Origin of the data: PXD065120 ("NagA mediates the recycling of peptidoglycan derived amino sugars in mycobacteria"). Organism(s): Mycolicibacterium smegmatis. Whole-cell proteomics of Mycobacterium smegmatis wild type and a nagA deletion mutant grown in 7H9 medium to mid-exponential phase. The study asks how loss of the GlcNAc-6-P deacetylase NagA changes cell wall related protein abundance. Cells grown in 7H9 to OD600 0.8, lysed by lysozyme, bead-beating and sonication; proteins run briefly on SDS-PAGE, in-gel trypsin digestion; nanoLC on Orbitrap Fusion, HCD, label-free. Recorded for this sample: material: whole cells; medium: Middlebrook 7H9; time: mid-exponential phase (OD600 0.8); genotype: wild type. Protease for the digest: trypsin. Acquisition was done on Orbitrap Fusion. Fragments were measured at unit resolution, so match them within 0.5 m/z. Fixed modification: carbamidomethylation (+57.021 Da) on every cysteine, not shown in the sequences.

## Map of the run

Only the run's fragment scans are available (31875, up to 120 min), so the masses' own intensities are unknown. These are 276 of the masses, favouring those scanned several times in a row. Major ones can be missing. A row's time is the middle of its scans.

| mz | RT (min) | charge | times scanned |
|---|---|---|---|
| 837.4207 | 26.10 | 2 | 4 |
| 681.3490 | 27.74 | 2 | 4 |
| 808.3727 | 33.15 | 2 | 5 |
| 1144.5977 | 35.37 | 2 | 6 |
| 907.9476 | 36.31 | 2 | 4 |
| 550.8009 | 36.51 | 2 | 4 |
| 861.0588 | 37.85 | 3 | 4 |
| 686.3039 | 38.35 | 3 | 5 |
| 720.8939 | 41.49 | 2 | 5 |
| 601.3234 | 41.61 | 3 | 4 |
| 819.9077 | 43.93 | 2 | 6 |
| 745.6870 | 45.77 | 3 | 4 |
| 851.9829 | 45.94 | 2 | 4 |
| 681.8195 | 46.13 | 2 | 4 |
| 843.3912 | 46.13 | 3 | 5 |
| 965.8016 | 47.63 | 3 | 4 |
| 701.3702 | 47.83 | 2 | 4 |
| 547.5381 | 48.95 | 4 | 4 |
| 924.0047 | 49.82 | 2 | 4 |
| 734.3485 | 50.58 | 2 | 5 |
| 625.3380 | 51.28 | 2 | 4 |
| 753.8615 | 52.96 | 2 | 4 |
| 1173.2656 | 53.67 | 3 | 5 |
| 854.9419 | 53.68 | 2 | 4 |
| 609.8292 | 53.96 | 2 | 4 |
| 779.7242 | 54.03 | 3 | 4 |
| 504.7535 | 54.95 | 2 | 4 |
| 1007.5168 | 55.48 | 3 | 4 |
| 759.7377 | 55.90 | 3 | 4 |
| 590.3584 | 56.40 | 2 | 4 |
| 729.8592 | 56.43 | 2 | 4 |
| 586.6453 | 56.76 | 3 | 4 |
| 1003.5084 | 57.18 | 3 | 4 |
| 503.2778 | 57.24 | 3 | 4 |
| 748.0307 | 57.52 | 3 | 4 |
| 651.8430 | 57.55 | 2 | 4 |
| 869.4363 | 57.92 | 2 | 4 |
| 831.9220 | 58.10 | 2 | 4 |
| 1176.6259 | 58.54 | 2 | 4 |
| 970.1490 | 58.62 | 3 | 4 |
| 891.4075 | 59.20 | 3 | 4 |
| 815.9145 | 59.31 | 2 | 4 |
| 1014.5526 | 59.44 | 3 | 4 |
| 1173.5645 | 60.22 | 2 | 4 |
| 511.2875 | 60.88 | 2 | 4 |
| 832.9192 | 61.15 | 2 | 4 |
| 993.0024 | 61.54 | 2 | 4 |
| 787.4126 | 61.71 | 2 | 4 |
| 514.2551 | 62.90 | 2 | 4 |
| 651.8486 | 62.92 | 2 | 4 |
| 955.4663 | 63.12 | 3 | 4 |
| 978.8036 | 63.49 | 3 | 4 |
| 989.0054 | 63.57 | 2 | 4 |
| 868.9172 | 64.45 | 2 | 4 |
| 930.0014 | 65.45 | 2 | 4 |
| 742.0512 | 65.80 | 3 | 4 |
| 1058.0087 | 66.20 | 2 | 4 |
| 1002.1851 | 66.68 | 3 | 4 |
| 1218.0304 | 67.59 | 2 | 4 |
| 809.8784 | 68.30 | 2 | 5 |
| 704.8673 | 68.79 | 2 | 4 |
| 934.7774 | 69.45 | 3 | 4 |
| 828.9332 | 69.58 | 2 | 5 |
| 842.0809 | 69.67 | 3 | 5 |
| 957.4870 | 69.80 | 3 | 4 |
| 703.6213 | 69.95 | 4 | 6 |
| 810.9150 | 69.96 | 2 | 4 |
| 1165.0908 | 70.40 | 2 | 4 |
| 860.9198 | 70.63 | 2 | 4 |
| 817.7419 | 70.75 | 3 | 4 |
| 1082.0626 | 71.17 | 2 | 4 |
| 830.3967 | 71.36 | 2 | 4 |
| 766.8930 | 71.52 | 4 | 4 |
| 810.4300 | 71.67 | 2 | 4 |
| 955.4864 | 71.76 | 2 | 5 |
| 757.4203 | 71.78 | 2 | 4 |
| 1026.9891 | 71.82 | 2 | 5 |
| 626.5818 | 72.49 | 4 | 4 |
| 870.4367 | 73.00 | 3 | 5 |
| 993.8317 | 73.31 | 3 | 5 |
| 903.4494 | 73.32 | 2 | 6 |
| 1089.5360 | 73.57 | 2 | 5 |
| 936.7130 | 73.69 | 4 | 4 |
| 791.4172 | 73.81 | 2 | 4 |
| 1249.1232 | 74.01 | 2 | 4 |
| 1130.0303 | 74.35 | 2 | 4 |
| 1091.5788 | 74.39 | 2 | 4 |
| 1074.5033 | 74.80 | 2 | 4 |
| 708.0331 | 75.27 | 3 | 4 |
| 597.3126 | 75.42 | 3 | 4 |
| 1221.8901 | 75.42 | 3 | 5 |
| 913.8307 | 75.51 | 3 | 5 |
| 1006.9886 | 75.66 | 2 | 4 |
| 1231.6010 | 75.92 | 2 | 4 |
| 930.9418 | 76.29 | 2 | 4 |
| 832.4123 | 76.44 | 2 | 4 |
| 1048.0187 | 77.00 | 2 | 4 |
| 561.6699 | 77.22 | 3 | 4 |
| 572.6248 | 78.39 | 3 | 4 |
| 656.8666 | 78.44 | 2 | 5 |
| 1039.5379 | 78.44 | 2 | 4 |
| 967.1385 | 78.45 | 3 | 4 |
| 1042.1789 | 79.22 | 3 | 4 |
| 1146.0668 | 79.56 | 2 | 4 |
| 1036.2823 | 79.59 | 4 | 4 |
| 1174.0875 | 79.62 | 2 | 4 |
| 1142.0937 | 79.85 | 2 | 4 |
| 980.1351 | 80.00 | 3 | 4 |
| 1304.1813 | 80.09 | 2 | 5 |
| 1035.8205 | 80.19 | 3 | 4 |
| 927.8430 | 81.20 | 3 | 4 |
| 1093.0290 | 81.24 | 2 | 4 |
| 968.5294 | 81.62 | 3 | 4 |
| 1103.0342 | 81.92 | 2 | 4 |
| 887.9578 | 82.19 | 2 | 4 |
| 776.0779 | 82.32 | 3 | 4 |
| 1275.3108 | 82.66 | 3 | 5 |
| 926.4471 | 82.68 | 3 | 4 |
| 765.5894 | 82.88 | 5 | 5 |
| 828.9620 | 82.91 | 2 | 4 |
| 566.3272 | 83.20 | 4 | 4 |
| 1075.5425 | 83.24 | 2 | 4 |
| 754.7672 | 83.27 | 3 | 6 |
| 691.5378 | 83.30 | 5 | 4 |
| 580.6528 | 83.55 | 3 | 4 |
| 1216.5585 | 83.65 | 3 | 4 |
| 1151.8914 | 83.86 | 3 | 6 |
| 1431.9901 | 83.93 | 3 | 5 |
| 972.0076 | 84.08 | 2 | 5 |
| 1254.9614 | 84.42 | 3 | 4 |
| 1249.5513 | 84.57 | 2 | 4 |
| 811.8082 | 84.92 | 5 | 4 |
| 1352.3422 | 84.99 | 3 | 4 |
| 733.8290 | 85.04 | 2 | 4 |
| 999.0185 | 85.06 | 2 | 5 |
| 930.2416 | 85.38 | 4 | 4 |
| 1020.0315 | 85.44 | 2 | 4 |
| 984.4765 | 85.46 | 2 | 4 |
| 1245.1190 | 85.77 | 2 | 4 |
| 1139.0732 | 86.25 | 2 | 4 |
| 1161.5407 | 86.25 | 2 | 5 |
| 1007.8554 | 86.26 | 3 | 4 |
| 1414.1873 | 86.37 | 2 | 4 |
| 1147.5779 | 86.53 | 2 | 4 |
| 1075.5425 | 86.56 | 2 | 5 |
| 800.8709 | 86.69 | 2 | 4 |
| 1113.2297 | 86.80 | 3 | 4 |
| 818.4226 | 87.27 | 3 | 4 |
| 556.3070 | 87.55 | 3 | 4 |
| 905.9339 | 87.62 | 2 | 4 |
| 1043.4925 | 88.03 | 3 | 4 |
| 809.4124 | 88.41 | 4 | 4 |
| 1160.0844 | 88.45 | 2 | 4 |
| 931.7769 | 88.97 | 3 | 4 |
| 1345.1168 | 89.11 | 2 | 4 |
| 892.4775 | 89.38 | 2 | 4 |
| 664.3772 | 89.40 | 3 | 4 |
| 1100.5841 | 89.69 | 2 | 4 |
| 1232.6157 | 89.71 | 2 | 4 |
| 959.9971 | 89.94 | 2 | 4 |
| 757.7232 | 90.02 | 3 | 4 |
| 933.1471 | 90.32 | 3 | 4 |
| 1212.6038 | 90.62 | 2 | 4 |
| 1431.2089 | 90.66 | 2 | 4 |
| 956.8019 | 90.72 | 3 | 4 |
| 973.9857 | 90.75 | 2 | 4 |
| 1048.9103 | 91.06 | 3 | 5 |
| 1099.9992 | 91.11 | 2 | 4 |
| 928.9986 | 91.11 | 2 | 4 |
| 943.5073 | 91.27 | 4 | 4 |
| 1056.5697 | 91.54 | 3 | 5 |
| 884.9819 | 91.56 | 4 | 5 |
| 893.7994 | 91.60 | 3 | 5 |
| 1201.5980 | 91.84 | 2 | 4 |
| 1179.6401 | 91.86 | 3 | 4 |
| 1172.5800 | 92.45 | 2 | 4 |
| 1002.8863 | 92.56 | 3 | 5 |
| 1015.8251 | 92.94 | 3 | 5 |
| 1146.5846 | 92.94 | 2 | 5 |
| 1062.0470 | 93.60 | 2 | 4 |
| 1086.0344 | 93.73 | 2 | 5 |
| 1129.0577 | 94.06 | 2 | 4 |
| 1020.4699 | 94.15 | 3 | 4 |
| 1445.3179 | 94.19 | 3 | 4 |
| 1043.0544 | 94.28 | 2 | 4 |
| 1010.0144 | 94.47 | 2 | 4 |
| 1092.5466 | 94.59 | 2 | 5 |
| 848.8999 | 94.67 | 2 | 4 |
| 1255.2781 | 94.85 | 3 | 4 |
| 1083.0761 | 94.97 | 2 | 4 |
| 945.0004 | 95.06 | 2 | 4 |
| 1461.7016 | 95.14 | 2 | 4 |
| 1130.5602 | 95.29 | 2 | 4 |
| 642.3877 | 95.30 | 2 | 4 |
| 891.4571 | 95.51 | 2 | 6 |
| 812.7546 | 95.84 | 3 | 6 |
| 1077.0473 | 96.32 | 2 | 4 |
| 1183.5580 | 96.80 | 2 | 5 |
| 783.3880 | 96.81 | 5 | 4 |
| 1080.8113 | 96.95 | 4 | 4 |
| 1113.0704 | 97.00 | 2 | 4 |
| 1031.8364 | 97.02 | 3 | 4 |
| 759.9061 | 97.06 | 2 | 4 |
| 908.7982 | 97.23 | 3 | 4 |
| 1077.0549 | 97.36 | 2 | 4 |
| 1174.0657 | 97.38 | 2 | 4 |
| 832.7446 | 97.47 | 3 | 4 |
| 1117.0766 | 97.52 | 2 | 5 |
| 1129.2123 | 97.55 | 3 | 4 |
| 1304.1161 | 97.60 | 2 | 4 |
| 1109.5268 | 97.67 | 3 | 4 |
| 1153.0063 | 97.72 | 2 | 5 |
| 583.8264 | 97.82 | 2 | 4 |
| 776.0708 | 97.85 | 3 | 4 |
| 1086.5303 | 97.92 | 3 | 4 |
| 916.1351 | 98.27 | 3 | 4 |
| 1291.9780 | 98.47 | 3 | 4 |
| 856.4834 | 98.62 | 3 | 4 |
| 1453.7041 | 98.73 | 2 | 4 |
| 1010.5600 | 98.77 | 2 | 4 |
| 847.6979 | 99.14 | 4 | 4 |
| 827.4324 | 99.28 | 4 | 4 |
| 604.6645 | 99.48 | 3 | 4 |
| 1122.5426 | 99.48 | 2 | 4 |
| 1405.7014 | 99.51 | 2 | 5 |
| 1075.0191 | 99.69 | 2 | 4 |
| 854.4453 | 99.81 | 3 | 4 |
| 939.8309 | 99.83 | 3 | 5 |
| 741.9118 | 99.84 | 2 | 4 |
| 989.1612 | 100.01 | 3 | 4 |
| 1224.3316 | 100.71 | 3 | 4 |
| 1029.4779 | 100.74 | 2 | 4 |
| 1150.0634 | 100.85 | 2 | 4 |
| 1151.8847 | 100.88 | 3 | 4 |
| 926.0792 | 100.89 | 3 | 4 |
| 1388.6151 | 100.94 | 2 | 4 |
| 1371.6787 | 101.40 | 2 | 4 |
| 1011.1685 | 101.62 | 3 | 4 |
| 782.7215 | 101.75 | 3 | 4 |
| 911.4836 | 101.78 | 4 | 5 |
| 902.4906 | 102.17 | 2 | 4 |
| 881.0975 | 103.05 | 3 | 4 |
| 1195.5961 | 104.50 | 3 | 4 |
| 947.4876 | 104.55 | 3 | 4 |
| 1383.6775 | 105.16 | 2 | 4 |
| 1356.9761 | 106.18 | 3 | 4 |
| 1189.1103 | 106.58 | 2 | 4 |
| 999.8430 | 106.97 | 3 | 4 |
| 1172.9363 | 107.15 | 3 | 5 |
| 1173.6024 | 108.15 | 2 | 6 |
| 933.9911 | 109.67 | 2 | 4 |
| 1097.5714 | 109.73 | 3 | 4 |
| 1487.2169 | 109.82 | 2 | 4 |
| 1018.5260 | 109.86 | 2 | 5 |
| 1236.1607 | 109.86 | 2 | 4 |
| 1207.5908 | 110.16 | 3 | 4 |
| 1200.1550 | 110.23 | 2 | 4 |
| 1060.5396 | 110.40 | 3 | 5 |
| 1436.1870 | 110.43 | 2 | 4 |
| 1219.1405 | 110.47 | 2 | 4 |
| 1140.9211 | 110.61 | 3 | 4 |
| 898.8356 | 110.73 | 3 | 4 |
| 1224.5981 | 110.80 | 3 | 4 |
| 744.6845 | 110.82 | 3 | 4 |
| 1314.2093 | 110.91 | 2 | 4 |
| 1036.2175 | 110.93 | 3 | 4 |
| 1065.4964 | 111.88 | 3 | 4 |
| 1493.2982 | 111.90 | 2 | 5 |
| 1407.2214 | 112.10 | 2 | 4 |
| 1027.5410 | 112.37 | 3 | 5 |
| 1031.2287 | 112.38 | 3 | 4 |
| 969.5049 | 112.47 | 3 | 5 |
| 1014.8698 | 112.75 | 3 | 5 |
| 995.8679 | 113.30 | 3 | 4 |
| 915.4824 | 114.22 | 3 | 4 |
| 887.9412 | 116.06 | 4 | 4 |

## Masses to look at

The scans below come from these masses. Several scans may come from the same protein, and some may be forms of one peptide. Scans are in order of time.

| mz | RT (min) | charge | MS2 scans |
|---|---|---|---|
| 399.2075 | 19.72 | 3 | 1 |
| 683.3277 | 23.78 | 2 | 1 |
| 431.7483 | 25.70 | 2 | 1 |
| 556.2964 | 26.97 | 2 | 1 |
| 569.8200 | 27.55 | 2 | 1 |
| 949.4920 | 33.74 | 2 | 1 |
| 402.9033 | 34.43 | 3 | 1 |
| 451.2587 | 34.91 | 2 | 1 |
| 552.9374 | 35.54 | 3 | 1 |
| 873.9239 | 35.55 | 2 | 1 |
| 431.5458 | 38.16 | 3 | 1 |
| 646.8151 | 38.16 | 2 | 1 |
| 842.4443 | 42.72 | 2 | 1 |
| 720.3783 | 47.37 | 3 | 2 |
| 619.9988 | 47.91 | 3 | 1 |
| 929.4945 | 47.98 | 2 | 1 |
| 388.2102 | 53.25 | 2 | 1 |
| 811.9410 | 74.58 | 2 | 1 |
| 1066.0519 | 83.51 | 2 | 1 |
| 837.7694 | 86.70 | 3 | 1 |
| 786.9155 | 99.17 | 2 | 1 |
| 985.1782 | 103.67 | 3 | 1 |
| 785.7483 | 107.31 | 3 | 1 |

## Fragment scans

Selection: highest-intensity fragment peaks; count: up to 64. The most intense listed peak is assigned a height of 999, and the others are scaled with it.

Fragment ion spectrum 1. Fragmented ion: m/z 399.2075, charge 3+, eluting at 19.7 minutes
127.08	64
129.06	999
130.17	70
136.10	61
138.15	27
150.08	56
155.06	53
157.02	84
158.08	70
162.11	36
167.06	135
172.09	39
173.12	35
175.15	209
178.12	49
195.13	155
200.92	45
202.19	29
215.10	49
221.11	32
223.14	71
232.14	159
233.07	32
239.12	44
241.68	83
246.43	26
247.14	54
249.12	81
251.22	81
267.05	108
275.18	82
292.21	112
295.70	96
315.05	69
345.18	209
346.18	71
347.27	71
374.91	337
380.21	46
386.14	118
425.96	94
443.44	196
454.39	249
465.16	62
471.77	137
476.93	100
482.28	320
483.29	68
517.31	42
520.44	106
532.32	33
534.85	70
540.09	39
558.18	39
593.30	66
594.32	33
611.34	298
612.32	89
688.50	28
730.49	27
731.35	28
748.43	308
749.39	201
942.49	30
Top candidate: GVPGHHEHLGR
P(correct): 0.99
From: Glycerol-3-phosphate dehydrogenase (MSMEG_6761, A0R730)
Labelled peaks: 129.06 [a2]; 157.02 [b2]; 175.15 [y1]; 215.10 [y2-NH3]; 232.14 [y2]; 241.68 [y4(2+)]; 345.18 [y3]; 374.91 [y6(2+)]; 443.44 [y7(2+)]; 471.77 [y8(2+)]; 482.28 [y4]; 483.29 [y4+i]; 520.44 [y9(2+)]; 593.30 [y5-H2O]; 611.34 [y5]; 612.32 [y5+i]; 731.35 [y6-NH3]; 748.43 [y6]; 942.49 [y8]

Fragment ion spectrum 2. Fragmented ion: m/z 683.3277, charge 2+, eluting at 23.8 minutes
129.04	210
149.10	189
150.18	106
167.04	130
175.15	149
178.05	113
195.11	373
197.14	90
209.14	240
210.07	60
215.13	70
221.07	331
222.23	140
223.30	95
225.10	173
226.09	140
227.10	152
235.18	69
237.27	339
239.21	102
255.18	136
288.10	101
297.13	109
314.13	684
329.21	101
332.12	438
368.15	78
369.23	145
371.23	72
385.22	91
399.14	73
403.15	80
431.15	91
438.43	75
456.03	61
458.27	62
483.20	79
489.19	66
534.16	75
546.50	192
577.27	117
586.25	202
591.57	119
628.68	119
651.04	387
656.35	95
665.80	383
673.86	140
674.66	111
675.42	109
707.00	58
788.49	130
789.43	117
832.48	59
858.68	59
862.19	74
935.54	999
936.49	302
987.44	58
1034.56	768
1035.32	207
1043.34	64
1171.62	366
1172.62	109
Top candidate: GHHVFIECNPR
P(correct): 0.99
From: Pyruvate carboxylase (pca, I7G857)
Labelled peaks: 167.04 [a2]; 175.15 [y1]; 195.11 [b2]; 255.18 [y2-NH3]; 314.13 [b3-H2O]; 329.21 [y5-H2O(2+)]; 332.12 [b3]; 368.15 [y3-H2O]; 369.23 [y3-NH3]; 431.15 [b4]; 586.25 [y9(2+)]; 788.49 [y6]; 935.54 [y7]; 936.49 [y7+i]; 1034.56 [y8]; 1171.62 [y9]; 1172.62 [y9+i]

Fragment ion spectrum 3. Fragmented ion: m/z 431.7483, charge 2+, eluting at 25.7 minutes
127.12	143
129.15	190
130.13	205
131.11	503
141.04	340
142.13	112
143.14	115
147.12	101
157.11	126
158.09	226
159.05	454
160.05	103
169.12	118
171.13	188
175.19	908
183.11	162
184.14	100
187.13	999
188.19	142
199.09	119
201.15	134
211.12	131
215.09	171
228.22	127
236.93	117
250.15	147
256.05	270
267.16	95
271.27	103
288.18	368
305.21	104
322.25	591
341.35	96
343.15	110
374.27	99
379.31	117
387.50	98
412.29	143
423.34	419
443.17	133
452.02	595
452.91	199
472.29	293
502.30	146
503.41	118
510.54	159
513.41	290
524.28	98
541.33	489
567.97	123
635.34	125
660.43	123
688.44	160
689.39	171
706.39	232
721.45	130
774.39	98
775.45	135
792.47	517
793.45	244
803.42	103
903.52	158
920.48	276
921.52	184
Top candidate: RALAEFR
P(correct): 0.99
From: Pyruvate carboxylase (pca, I7G857)
Labelled peaks: 129.15 [a1]; 157.11 [y1-H2O]; 158.09 [y1-NH3]; 175.19 [y1]; 211.12 [b2-NH3]; 228.22 [b2]; 305.21 [y2-NH3]; 322.25 [y2]; 341.35 [b3]; 412.29 [b4]; 524.28 [b5-NH3]; 541.33 [b5]; 635.34 [y5]; 688.44 [b6]; 689.39 [y6-NH3]; 706.39 [y6]

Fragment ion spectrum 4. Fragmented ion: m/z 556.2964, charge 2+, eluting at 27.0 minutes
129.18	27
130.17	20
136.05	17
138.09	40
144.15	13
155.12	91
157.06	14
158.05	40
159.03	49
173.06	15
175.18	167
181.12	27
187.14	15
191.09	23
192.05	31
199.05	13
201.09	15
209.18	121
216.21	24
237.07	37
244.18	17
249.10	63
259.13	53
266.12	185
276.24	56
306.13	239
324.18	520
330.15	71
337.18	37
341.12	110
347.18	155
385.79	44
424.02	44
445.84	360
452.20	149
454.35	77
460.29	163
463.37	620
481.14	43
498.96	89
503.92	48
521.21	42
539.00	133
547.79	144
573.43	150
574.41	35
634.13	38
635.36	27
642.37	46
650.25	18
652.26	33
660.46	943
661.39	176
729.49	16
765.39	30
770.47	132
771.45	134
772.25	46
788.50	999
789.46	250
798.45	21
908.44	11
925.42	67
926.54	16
Top candidate: DAHQSLLATR
P(correct): 0.99
From: Pyruvate carboxylase (pca, I7G857)
Labelled peaks: 158.05 [y1-NH3]; 159.03 [a2]; 175.18 [y1]; 187.14 [b2]; 259.13 [y2-NH3]; 276.24 [y2]; 306.13 [b3-H2O]; 324.18 [b3]; 330.15 [y3-NH3]; 347.18 [y3]; 452.20 [b4]; 460.29 [y4]; 463.37 [y8(2+)]; 498.96 [y9(2+)]; 521.21 [b5-H2O]; 573.43 [y5]; 574.41 [y5+i]; 642.37 [y6-H2O]; 652.26 [b6]; 660.46 [y6]; 661.39 [y6+i]; 765.39 [b7]; 770.47 [y7-H2O]; 771.45 [y7-NH3]; 772.25 [y7-NH3+i]; 788.50 [y7]; 789.46 [y7+i]

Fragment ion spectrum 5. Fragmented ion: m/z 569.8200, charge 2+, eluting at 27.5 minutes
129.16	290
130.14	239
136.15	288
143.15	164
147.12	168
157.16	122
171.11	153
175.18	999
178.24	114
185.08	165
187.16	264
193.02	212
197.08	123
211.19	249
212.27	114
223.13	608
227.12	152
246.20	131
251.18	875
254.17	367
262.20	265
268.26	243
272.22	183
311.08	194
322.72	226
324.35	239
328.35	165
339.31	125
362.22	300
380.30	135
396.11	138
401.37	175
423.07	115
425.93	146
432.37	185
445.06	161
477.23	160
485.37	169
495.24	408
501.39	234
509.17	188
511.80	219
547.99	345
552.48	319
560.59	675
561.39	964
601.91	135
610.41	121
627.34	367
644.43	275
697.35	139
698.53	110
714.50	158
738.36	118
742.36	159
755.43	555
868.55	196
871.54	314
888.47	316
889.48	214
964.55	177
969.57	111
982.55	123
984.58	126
Top candidate: HLEDVLTRR
P(correct): 0.99
From: Glycerol-3-phosphate dehydrogenase (MSMEG_6761, A0R730)
Labelled peaks: 157.16 [y1-H2O]; 175.18 [y1]; 223.13 [a2]; 251.18 [b2]; 322.72 [y5(2+)]; 362.22 [b3-H2O]; 380.30 [b3 or y6(2+)]; 432.37 [y3]; 477.23 [b4-H2O]; 495.24 [b4]; 501.39 [y8(2+)]; 560.59 [p-H2O(2+)]; 644.43 [y5]; 888.47 [y7]; 889.48 [y7+i]; 964.55 [b8]; 984.58 [y8-NH3]

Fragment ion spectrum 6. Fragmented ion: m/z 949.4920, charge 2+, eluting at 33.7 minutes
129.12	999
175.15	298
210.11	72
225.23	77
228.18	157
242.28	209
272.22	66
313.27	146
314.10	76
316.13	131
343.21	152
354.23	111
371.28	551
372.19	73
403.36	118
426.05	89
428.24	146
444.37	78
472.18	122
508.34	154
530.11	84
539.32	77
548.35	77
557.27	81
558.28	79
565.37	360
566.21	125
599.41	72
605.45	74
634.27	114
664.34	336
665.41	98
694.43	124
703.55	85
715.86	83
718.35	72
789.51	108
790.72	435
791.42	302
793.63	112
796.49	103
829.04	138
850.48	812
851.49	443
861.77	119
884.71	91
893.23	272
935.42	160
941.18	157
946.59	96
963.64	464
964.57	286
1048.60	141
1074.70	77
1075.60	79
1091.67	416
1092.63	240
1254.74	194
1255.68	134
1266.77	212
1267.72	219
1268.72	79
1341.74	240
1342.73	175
Top candidate: LKADESYQIGEVGHPVR
P(correct): 0.99
From: Pyruvate carboxylase (pca, I7G857)
Labelled peaks: 175.15 [y1]; 225.23 [b2-NH3]; 242.28 [b2]; 313.27 [b3]; 354.23 [y3-NH3]; 371.28 [y3]; 372.19 [y3+i]; 426.05 [y8(2+)]; 428.24 [b4]; 508.34 [y4]; 539.32 [b5-H2O]; 548.35 [y5-NH3]; 557.27 [b5]; 565.37 [y5]; 566.21 [y5+i]; 664.34 [y6]; 665.41 [y6+i]; 789.51 [b7-H2O]; 793.63 [y14(2+) or y7]; 829.04 [y15(2+)]; 850.48 [y8]; 851.49 [y8+i]; 893.23 [y16(2+)]; 935.42 [b8]; 946.59 [y9-NH3]; 963.64 [y9]; 964.57 [y9+i]; 1048.60 [b9]; 1074.70 [y10-NH3]; 1091.67 [y10]; 1092.63 [y10+i]; 1254.74 [y11]; 1255.68 [y11+i]; 1341.74 [y12]; 1342.73 [y12+i]

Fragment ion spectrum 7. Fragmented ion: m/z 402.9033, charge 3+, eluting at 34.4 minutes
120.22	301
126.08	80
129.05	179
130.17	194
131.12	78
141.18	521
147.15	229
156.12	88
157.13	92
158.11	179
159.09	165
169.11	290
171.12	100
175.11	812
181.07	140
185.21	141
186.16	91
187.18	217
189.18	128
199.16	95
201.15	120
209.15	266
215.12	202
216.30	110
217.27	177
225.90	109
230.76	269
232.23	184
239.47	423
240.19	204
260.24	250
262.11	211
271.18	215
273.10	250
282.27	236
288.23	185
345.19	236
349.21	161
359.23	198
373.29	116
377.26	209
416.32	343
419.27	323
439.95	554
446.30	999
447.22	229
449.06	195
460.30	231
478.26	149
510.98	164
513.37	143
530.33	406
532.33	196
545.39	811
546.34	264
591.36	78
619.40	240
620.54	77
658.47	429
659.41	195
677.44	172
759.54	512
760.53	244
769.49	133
Top candidate: APAAHTLVSALR
P(correct): 0.99
From: Pyruvate carboxylase (pca, I7G857)
Labelled peaks: 141.18 [a2]; 157.13 [y1-H2O]; 158.11 [y1-NH3]; 169.11 [b2]; 175.11 [y1]; 240.19 [b3]; 271.18 [y2-NH3]; 288.23 [y2]; 359.23 [y3]; 446.30 [y4]; 447.22 [y4+i]; 449.06 [y8(2+)]; 460.30 [b10(2+)]; 545.39 [y5]; 546.34 [y5+i]; 658.47 [y6]; 659.41 [y6+i]; 759.54 [y7]; 760.53 [y7+i]

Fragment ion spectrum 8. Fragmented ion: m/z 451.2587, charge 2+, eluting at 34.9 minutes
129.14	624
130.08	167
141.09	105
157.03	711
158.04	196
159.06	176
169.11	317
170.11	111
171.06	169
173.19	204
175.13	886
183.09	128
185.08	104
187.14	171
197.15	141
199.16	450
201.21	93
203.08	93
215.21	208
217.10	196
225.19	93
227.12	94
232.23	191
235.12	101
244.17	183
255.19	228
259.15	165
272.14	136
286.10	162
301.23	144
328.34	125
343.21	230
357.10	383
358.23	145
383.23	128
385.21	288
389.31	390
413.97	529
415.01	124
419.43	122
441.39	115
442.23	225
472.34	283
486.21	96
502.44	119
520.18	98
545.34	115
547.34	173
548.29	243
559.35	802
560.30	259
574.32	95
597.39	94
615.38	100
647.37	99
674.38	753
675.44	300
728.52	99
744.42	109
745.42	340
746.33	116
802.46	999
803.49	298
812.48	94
Top candidate: VGADGLITR
P(correct): 0.99
From: SnoaL-like domain-containing protein (MSMEI_2021, I7FZB7)
Labelled peaks: 129.14 [a2]; 157.03 [b2]; 175.13 [y1]; 259.15 [y2-NH3]; 343.21 [b4]; 389.31 [y3]; 442.23 [p-H2O(2+)]; 502.44 [y4]; 559.35 [y5]; 560.30 [y5+i]; 674.38 [y6]; 675.44 [y6+i]; 745.42 [y7]; 746.33 [y7+i]; 802.46 [y8]; 803.49 [y8+i]

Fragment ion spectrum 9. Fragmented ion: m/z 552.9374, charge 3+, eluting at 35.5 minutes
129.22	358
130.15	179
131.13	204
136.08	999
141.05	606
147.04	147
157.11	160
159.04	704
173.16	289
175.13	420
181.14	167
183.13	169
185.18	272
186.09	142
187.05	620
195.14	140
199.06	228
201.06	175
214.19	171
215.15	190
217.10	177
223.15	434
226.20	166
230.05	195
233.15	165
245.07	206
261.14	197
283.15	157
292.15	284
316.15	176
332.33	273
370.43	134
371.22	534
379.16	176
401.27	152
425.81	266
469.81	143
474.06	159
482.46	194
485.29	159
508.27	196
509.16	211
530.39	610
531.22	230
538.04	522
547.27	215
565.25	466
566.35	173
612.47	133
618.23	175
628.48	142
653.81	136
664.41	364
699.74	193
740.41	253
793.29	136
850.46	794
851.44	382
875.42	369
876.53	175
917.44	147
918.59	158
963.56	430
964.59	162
Against scan 6, the neutral mass is about 241.18 Da lighter. Recurring here: that scan's y1, y3, y4, y5, y6, y8, y8(2+) and y9. Moved by the same mass: scan 6's b4 to 187.05 (b2 here), b5 to 316.15 (b3 here).
Top candidate: ADESYQIGEVGHPVR
P(correct): 0.99
From: Pyruvate carboxylase (pca, I7G857)
Labelled peaks: 136.08 [Y immonium]; 157.11 [y1-H2O]; 159.04 [a2]; 175.13 [y1]; 187.05 [b2]; 283.15 [y5(2+)]; 316.15 [b3]; 371.22 [y3]; 425.81 [y8(2+)]; 482.46 [y9(2+)]; 508.27 [y4]; 565.25 [y5]; 566.35 [y5+i]; 664.41 [y6]; 793.29 [y14(2+) or y7]; 850.46 [y8]; 851.44 [y8+i]; 963.56 [y9]; 964.59 [y9+i]

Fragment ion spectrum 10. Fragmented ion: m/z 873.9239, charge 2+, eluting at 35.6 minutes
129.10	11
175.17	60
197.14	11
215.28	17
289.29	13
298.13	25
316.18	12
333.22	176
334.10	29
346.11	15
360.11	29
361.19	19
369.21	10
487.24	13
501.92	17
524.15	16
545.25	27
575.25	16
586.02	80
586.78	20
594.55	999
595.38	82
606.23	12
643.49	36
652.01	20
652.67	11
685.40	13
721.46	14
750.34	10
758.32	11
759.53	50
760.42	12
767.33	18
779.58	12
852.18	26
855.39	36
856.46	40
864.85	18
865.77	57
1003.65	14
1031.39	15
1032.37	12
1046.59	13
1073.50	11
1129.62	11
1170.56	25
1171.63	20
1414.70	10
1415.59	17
Top candidate: ITTEDPANGFRPDTGR
P(correct): 0.99
From: Pyruvate carboxylase (pca, I7G857)
Labelled peaks: 175.17 [y1]; 298.13 [b3-H2O]; 333.22 [y3]; 545.25 [y5]; 594.55 [y11(2+)]; 865.77 [p-NH3(2+)]; 1170.56 [y11-NH3]; 1171.63 [y11-NH3+i]

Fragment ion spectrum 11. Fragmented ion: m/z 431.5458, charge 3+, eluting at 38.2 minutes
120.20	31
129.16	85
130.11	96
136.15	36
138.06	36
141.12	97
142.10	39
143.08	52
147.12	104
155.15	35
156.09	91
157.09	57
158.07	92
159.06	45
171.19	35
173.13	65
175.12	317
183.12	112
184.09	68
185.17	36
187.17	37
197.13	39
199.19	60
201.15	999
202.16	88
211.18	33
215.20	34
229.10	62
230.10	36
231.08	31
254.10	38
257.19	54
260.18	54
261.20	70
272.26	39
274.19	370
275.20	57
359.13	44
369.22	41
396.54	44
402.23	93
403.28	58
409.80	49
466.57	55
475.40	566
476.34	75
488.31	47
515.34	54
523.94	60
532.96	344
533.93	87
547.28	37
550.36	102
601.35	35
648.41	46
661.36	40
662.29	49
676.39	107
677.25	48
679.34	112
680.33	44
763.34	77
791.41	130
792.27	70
Top candidate: DLDGGREFEVR
P(correct): 0.99
From: Glycerol-3-phosphate dehydrogenase (MSMEG_6761, A0R730)
Labelled peaks: 120.20 [F immonium]; 158.07 [y1-NH3]; 175.12 [y1]; 201.15 [a2]; 229.10 [b2]; 274.19 [y2]; 475.40 [y8(2+)]; 532.96 [y9(2+)]; 550.36 [y4]; 679.34 [y5]; 680.33 [y5+i]

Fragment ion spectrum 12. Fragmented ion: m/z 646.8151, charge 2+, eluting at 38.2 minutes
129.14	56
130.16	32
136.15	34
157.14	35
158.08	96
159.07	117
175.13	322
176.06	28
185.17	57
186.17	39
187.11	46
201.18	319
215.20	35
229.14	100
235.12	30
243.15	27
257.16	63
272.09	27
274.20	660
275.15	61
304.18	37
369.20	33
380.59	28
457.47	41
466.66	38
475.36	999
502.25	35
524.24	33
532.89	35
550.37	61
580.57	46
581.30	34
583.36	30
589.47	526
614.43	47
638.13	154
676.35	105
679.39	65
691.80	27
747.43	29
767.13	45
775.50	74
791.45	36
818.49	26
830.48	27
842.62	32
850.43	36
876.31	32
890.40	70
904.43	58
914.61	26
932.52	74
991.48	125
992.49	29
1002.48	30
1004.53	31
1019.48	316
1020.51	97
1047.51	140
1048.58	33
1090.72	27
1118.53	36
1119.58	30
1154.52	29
The same neutral mass as scan 11, in a different charge state and at about the same time. Recurring here: that scan's b2, y1, y2, y4, y5, y8(2+) and y9(2+).
Top candidate: DLDGGREFEVR
P(correct): 0.99
From: Glycerol-3-phosphate dehydrogenase (MSMEG_6761, A0R730)
Labelled peaks: 157.14 [y1-H2O]; 158.08 [y1-NH3]; 175.13 [y1]; 201.18 [a2]; 229.14 [b2]; 257.16 [y2-NH3]; 274.20 [y2]; 475.36 [y8(2+)]; 532.89 [y9(2+)]; 550.37 [y4]; 589.47 [y10(2+)]; 614.43 [b6]; 638.13 [p-H2O(2+)]; 679.39 [y5]; 818.49 [y6-NH3]; 890.40 [b8]; 932.52 [y8-NH3]; 991.48 [a9]; 1002.48 [b9-NH3]; 1019.48 [b9]; 1020.51 [b9+i]; 1047.51 [y9-NH3]; 1048.58 [y9-NH3+i]; 1118.53 [b10]; 1119.58 [b10+i]

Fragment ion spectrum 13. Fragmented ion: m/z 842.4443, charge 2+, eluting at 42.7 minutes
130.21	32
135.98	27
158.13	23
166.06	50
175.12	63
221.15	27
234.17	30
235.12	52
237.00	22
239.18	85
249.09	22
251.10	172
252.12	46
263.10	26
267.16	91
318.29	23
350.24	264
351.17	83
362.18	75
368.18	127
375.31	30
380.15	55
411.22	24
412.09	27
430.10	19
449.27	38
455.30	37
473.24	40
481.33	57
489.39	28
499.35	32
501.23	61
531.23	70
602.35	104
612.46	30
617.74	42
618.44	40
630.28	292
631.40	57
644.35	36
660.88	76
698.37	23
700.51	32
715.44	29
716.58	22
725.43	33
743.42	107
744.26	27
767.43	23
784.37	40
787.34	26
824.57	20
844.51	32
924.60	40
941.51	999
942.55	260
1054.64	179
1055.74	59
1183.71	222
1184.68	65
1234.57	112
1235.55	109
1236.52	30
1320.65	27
Top candidate: VYTHEIPGGQLSNLR
P(correct): 0.99
From: Pyruvate carboxylase (pca, I7G857)
Labelled peaks: 135.98 [Y immonium]; 158.13 [y1-NH3]; 175.12 [y1]; 235.12 [a2]; 263.10 [b2]; 473.24 [a4]; 489.39 [y4]; 501.23 [b4]; 602.35 [y5]; 630.28 [b5]; 631.40 [b5+i]; 660.88 [y12(2+)]; 715.44 [a6]; 725.43 [b6-H2O]; 743.42 [b6]; 744.26 [b6+i]; 787.34 [y7]; 844.51 [y8]; 941.51 [y9]; 942.55 [y9+i]; 1054.64 [y10]; 1055.74 [y10+i]; 1183.71 [y11]; 1184.68 [y11+i]; 1320.65 [y12]

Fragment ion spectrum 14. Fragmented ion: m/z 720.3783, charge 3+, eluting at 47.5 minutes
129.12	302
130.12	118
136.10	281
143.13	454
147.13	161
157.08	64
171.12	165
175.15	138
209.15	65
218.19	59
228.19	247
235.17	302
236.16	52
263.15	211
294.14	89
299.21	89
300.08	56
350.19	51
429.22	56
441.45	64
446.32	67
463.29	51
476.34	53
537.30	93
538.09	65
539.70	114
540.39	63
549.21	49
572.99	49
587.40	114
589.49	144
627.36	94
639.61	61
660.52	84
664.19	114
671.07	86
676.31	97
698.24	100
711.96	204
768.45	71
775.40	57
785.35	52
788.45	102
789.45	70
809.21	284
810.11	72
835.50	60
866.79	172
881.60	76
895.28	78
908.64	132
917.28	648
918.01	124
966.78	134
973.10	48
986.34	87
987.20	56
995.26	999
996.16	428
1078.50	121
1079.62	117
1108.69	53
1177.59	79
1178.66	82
Compared with scan 4, this peptide measures about 1047.53 Da heavier. The peaks in common include scan 4's y1, y6, y7 and y8(2+).
Top candidate: AVGVTDTTFRDAHQSLLATR
P(correct): 0.99
From: Pyruvate carboxylase (pca, I7G857)
Labelled peaks: 143.13 [a2]; 157.08 [y1-H2O]; 171.12 [b2]; 175.15 [y1]; 228.19 [b3]; 299.21 [a4]; 463.29 [y8(2+)]; 539.70 [y14(3+)]; 660.52 [y6]; 788.45 [y7]; 809.21 [y14(2+)]; 866.79 [y15(2+)]; 917.28 [y16(2+)]; 966.78 [y17(2+)]; 995.26 [y18(2+)]

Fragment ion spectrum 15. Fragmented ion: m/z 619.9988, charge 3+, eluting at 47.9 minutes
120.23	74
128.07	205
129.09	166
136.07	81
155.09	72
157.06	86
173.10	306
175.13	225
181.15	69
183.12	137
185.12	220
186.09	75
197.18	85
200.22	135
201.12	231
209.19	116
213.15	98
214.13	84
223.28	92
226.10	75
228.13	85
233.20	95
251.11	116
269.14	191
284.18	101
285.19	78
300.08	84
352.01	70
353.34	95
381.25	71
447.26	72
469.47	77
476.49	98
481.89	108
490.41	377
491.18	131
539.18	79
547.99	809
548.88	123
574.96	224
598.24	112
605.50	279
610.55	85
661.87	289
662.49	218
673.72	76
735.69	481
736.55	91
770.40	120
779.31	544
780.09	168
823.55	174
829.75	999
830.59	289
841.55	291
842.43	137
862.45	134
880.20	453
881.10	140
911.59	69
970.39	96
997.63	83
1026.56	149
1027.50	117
Top candidate: VTTSFIDDRPHLLTSR
P(correct): 0.99
From: Pyruvate carboxylase (pca, I7G857)
Labelled peaks: 120.23 [F immonium]; 157.06 [y1-H2O]; 173.10 [a2]; 175.13 [y1]; 183.12 [b2-H2O]; 201.12 [b2]; 284.18 [b3-H2O]; 476.49 [y4]; 490.41 [y8(2+)]; 547.99 [y9(2+)]; 605.50 [y10(2+)]; 661.87 [y11(2+)]; 735.69 [y12(2+)]; 779.31 [y13(2+)]; 823.55 [y7]; 829.75 [y14(2+)]; 880.20 [y15(2+)]

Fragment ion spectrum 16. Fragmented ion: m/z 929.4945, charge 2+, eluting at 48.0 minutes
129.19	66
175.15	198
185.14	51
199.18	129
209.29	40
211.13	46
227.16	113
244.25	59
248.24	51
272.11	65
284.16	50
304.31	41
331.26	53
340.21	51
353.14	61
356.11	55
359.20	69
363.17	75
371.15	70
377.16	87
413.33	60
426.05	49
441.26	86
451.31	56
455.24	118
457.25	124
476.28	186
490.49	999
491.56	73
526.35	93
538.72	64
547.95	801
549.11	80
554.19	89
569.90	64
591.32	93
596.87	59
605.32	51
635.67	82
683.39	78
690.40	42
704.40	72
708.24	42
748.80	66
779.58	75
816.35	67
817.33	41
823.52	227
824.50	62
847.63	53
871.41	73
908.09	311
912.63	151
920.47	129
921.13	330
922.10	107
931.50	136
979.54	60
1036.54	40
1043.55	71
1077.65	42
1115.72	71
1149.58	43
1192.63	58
The same neutral mass as scan 15, at another charge and at about the same time. Recurring here: that scan's y1, y4, y7, y8(2+), y9(2+) and y10(2+).
Top candidate: VTTSFIDDRPHLLTSR
P(correct): 0.99
From: Pyruvate carboxylase (pca, I7G857)
Labelled peaks: 175.15 [y1]; 244.25 [y2-H2O]; 284.16 [b3-H2O]; 363.17 [y3]; 371.15 [b4-H2O]; 476.28 [y4]; 490.49 [y8(2+)]; 547.95 [y9(2+)]; 605.32 [y10(2+)]; 635.67 [b11(2+)]; 823.52 [y7]; 824.50 [y7+i]; 920.47 [p-H2O(2+)]; 979.54 [y8]; 1077.65 [y9-NH3]; 1192.63 [y10-NH3]

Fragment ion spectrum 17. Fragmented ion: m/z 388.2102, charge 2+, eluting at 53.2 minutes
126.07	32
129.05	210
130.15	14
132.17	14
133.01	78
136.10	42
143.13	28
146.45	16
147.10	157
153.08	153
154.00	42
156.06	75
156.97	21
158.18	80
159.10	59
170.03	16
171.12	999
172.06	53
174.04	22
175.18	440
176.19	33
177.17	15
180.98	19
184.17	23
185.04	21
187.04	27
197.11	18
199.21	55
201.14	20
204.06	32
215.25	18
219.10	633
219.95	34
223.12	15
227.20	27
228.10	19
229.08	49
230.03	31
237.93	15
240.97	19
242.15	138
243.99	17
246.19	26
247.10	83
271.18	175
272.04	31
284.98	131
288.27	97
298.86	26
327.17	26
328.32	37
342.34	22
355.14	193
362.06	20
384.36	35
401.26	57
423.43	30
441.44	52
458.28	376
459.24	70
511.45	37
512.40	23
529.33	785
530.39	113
Top candidate: DMAGLLR
P(correct): 0.99
From: Pyruvate carboxylase (pca, I7G857)
Labelled peaks: 158.18 [y1-NH3]; 175.18 [y1]; 219.10 [a2]; 229.08 [b2-H2O]; 247.10 [b2]; 271.18 [y2-NH3]; 288.27 [y2]; 401.26 [y3]; 458.28 [y4]; 459.24 [y4+i]; 529.33 [y5]; 530.39 [y5+i]

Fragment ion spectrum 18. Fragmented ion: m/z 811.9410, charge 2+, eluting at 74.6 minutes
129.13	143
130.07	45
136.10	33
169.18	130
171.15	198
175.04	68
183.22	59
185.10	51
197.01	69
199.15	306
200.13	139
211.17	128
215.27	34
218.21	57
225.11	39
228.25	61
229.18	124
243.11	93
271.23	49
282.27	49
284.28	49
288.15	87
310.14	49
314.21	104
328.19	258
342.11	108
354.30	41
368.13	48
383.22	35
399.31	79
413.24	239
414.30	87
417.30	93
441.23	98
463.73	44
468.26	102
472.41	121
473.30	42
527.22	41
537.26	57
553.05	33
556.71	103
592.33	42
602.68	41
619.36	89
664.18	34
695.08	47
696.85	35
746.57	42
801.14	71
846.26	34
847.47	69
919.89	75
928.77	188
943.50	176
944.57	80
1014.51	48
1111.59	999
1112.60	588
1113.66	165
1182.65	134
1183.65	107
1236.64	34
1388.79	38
Top candidate: VVELAPAPNLSDELR
P(correct): 0.99
From: Pyruvate carboxylase (pca, I7G857)
Labelled peaks: 171.15 [a2]; 175.04 [y1]; 199.15 [b2]; 271.23 [y2-NH3]; 288.15 [y2]; 310.14 [b3-H2O]; 328.19 [b3]; 399.31 [y3-H2O]; 413.24 [a4]; 417.30 [y3]; 441.23 [b4]; 472.41 [y8(2+)]; 556.71 [y10(2+)]; 619.36 [y5]; 943.50 [y8]; 944.57 [y8+i]; 1014.51 [y9]; 1111.59 [y10]; 1112.60 [y10+i]; 1182.65 [y11]; 1183.65 [y11+i]

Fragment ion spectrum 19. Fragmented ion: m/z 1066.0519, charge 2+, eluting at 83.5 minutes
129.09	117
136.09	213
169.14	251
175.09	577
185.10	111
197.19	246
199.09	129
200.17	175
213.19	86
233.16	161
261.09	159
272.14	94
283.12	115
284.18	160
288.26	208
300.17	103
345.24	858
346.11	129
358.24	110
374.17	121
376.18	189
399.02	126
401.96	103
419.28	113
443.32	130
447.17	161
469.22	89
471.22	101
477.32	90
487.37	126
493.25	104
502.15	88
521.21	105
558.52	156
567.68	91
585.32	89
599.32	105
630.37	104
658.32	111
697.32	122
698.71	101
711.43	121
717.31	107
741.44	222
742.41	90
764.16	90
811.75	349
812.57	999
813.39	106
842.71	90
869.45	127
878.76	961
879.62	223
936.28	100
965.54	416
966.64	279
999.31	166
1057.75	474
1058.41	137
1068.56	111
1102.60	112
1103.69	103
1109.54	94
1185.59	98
Top candidate: IFDALNNVESMRPAIDAVR
P(correct): 0.90
From: Pyruvate carboxylase (pca, I7G857)
Labelled peaks: 175.09 [y1]; 233.16 [a2]; 261.09 [b2]; 345.24 [y3]; 358.24 [b3-H2O]; 376.18 [b3]; 419.28 [a4]; 447.17 [b4]; 558.52 [y10(2+)]; 741.44 [y7]; 742.41 [y7+i]; 869.45 [b8-H2O]; 878.76 [y16(2+)]

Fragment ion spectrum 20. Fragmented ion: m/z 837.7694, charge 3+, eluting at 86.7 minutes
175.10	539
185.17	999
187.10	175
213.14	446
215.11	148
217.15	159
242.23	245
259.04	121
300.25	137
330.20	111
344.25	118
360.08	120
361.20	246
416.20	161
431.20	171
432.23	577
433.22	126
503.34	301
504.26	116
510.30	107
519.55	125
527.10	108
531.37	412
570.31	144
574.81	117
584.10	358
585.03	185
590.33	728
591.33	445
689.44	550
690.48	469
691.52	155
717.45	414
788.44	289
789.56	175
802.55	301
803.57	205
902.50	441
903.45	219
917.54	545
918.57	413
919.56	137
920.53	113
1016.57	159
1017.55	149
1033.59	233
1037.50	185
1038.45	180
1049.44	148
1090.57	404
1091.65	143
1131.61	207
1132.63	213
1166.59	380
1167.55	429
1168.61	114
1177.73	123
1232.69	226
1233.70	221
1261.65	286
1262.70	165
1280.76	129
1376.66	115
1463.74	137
Top candidate: IQVEHTVTEEITDVDLVSSQLR
P(correct): 0.99
From: Pyruvate carboxylase (pca, I7G857)
Labelled peaks: 175.10 [y1]; 242.23 [b2]; 416.20 [y3]; 503.34 [y4]; 504.26 [y4+i]; 519.55 [b9(2+)]; 584.10 [b10(2+)]; 590.33 [y5]; 689.44 [y6]; 802.55 [y7]; 902.50 [y16(2+)]; 917.54 [y8]; 1016.57 [y9]; 1037.50 [b9]; 1131.61 [y10]; 1166.59 [b10]; 1232.69 [y11]; 1233.70 [y11+i]; 1261.65 [b11-H2O]; 1262.70 [b11-H2O+i]

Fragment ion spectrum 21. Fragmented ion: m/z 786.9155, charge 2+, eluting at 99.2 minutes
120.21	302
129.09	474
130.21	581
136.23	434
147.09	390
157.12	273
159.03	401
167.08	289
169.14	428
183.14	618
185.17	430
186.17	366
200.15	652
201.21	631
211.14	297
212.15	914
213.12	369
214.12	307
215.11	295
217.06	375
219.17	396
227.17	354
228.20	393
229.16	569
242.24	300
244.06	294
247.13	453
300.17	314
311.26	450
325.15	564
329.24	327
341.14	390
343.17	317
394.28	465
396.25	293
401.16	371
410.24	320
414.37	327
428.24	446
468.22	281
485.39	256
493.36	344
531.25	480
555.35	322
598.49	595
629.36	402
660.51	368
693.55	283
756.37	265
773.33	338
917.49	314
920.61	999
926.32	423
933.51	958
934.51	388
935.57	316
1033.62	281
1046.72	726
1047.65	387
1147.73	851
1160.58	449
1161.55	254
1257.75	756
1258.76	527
Top candidate: ESVPNICLQMLLR
P(correct): 0.90
From: Pyruvate carboxylase (pca, I7G857)
Labelled peaks: 157.12 [y1-H2O]; 217.06 [b2]; 396.25 [b4-NH3]; 401.16 [y3]; 629.36 [y10(2+)]; 660.51 [y5]; 756.37 [y6-NH3]; 773.33 [y6]; 933.51 [y7]; 934.51 [y7+i]; 1046.72 [y8]; 1047.65 [y8+i]; 1160.58 [y9]; 1161.55 [y9+i]; 1257.75 [y10]; 1258.76 [y10+i]

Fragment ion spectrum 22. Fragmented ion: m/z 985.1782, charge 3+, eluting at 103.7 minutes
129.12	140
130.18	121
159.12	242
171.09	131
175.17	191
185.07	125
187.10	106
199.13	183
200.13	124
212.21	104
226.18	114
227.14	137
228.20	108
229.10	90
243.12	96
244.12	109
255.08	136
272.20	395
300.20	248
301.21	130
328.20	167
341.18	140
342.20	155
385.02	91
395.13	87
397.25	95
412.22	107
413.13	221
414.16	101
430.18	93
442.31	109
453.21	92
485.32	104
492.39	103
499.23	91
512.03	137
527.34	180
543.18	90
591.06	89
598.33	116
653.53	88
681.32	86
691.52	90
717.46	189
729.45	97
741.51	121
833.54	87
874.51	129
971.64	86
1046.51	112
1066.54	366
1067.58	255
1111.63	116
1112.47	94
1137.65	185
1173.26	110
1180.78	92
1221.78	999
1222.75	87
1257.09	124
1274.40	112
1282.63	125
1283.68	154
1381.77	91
Against scan 18, this peptide measures about 1330.65 Da heavier. Recurring here: scan 18's b2, b3 and y1. Shifted by that mass, divided by the ion's charge: that scan's y8(2+) to 1137.65 (y20(2+) here), y10(2+) to 1221.78 (y22(2+) here).
Top candidate: VVELAPAPNLSDELRQQICADAVAFAR
P(correct): 0.90
From: Pyruvate carboxylase (pca, I7G857)
Labelled peaks: 171.09 [a2]; 175.17 [y1]; 199.13 [b2]; 300.20 [a3]; 328.20 [b3]; 874.51 [y15(2+) or b9-NH3]; 1137.65 [y20(2+)]; 1173.26 [y21(2+)]; 1221.78 [y22(2+)]; 1257.09 [y23(2+)]

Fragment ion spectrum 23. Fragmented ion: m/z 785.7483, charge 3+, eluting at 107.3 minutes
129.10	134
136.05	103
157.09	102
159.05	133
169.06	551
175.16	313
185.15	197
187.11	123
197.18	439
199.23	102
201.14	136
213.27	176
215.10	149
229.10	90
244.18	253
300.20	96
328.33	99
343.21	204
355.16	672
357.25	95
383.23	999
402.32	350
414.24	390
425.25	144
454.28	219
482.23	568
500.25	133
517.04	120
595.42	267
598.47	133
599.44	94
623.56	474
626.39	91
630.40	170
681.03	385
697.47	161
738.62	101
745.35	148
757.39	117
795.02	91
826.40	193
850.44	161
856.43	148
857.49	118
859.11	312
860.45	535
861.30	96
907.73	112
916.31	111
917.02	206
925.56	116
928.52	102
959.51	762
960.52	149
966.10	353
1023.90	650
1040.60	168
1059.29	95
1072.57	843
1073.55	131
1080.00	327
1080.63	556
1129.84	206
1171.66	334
Top candidate: PVIDVDQLDDVANRLFGAIER
P(correct): 0.99
From: SnoaL-like domain-containing protein (MSMEI_2021, I7FZB7)
Labelled peaks: 157.09 [y1-H2O]; 169.06 [a2]; 175.16 [y1]; 197.18 [b2]; 383.23 [y10(3+)]; 425.25 [b4]; 623.56 [y11(2+)]; 681.03 [y12(2+)]; 738.62 [y13(2+)]; 795.02 [y14(2+)]; 859.11 [y15(2+)]; 925.56 [b17-H2O(2+)]; 966.10 [y17(2+)]; 1023.90 [y18(2+)]; 1080.00 [y19(2+)]; 1129.84 [y20(2+)]

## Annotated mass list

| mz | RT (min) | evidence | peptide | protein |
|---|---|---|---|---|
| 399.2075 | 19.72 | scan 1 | GVPGHHEHLGR | Glycerol-3-phosphate dehydrogenase (A0R730) |
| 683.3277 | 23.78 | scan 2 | GHHVFIECNPR | pca |
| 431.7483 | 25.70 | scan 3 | RALAEFR | pca |
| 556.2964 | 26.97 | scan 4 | DAHQSLLATR | pca |
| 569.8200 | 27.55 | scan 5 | HLEDVLTRR | Glycerol-3-phosphate dehydrogenase (A0R730) |
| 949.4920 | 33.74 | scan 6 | LKADESYQIGEVGHPVR | pca |
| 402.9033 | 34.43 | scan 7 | APAAHTLVSALR | pca |
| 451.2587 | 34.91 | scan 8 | VGADGLITR | SnoaL-like domain-containing protein (I7FZB7) |
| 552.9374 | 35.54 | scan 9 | ADESYQIGEVGHPVR | pca |
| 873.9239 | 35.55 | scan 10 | ITTEDPANGFRPDTGR | pca |
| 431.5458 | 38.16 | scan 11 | DLDGGREFEVR | Glycerol-3-phosphate dehydrogenase (A0R730) |
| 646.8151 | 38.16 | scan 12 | DLDGGREFEVR | Glycerol-3-phosphate dehydrogenase (A0R730) |
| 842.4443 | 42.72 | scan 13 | VYTHEIPGGQLSNLR | pca |
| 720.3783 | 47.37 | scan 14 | AVGVTDTTFRDAHQSLLATR | pca |
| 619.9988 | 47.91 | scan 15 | VTTSFIDDRPHLLTSR | pca |
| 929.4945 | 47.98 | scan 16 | VTTSFIDDRPHLLTSR | pca |
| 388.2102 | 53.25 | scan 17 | DMAGLLR | pca |
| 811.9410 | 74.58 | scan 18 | VVELAPAPNLSDELR | pca |
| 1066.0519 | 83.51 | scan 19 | IFDALNNVESMRPAIDAVR | pca |
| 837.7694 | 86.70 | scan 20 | IQVEHTVTEEITDVDLVSSQLR | pca |
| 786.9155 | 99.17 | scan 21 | ESVPNICLQMLLR | pca |
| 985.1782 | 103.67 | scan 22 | VVELAPAPNLSDELRQQICADAVAFAR | pca |
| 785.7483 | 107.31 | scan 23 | PVIDVDQLDDVANRLFGAIER | SnoaL-like domain-containing protein (I7FZB7) |

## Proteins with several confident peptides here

- Scans 1, 5, 11 and 12: 3 peptides of Glycerol-3-phosphate dehydrogenase (MSMEG_6761, A0R730). These scans cover residues 137-147, 215-225 and 485-493 of its 568 residues.
- Scans 2, 3, 4, 6, 7, 9, 10, 13, 14, 15, 16, 17, 18, 19, 20, 21 and 22: 16 peptides of Pyruvate carboxylase (pca, I7G857). These scans cover residues 43-59, 238-264, 282-314, 342-357, 408-414, 439-454, 523-542, 593-605, 637-655, 704-722 and 820-834 of its 1127 residues.
- Scans 8 and 23: 2 peptides of SnoaL-like domain-containing protein (MSMEI_2021, I7FZB7). These scans cover residues 2-22 and 106-114 of its 133 residues.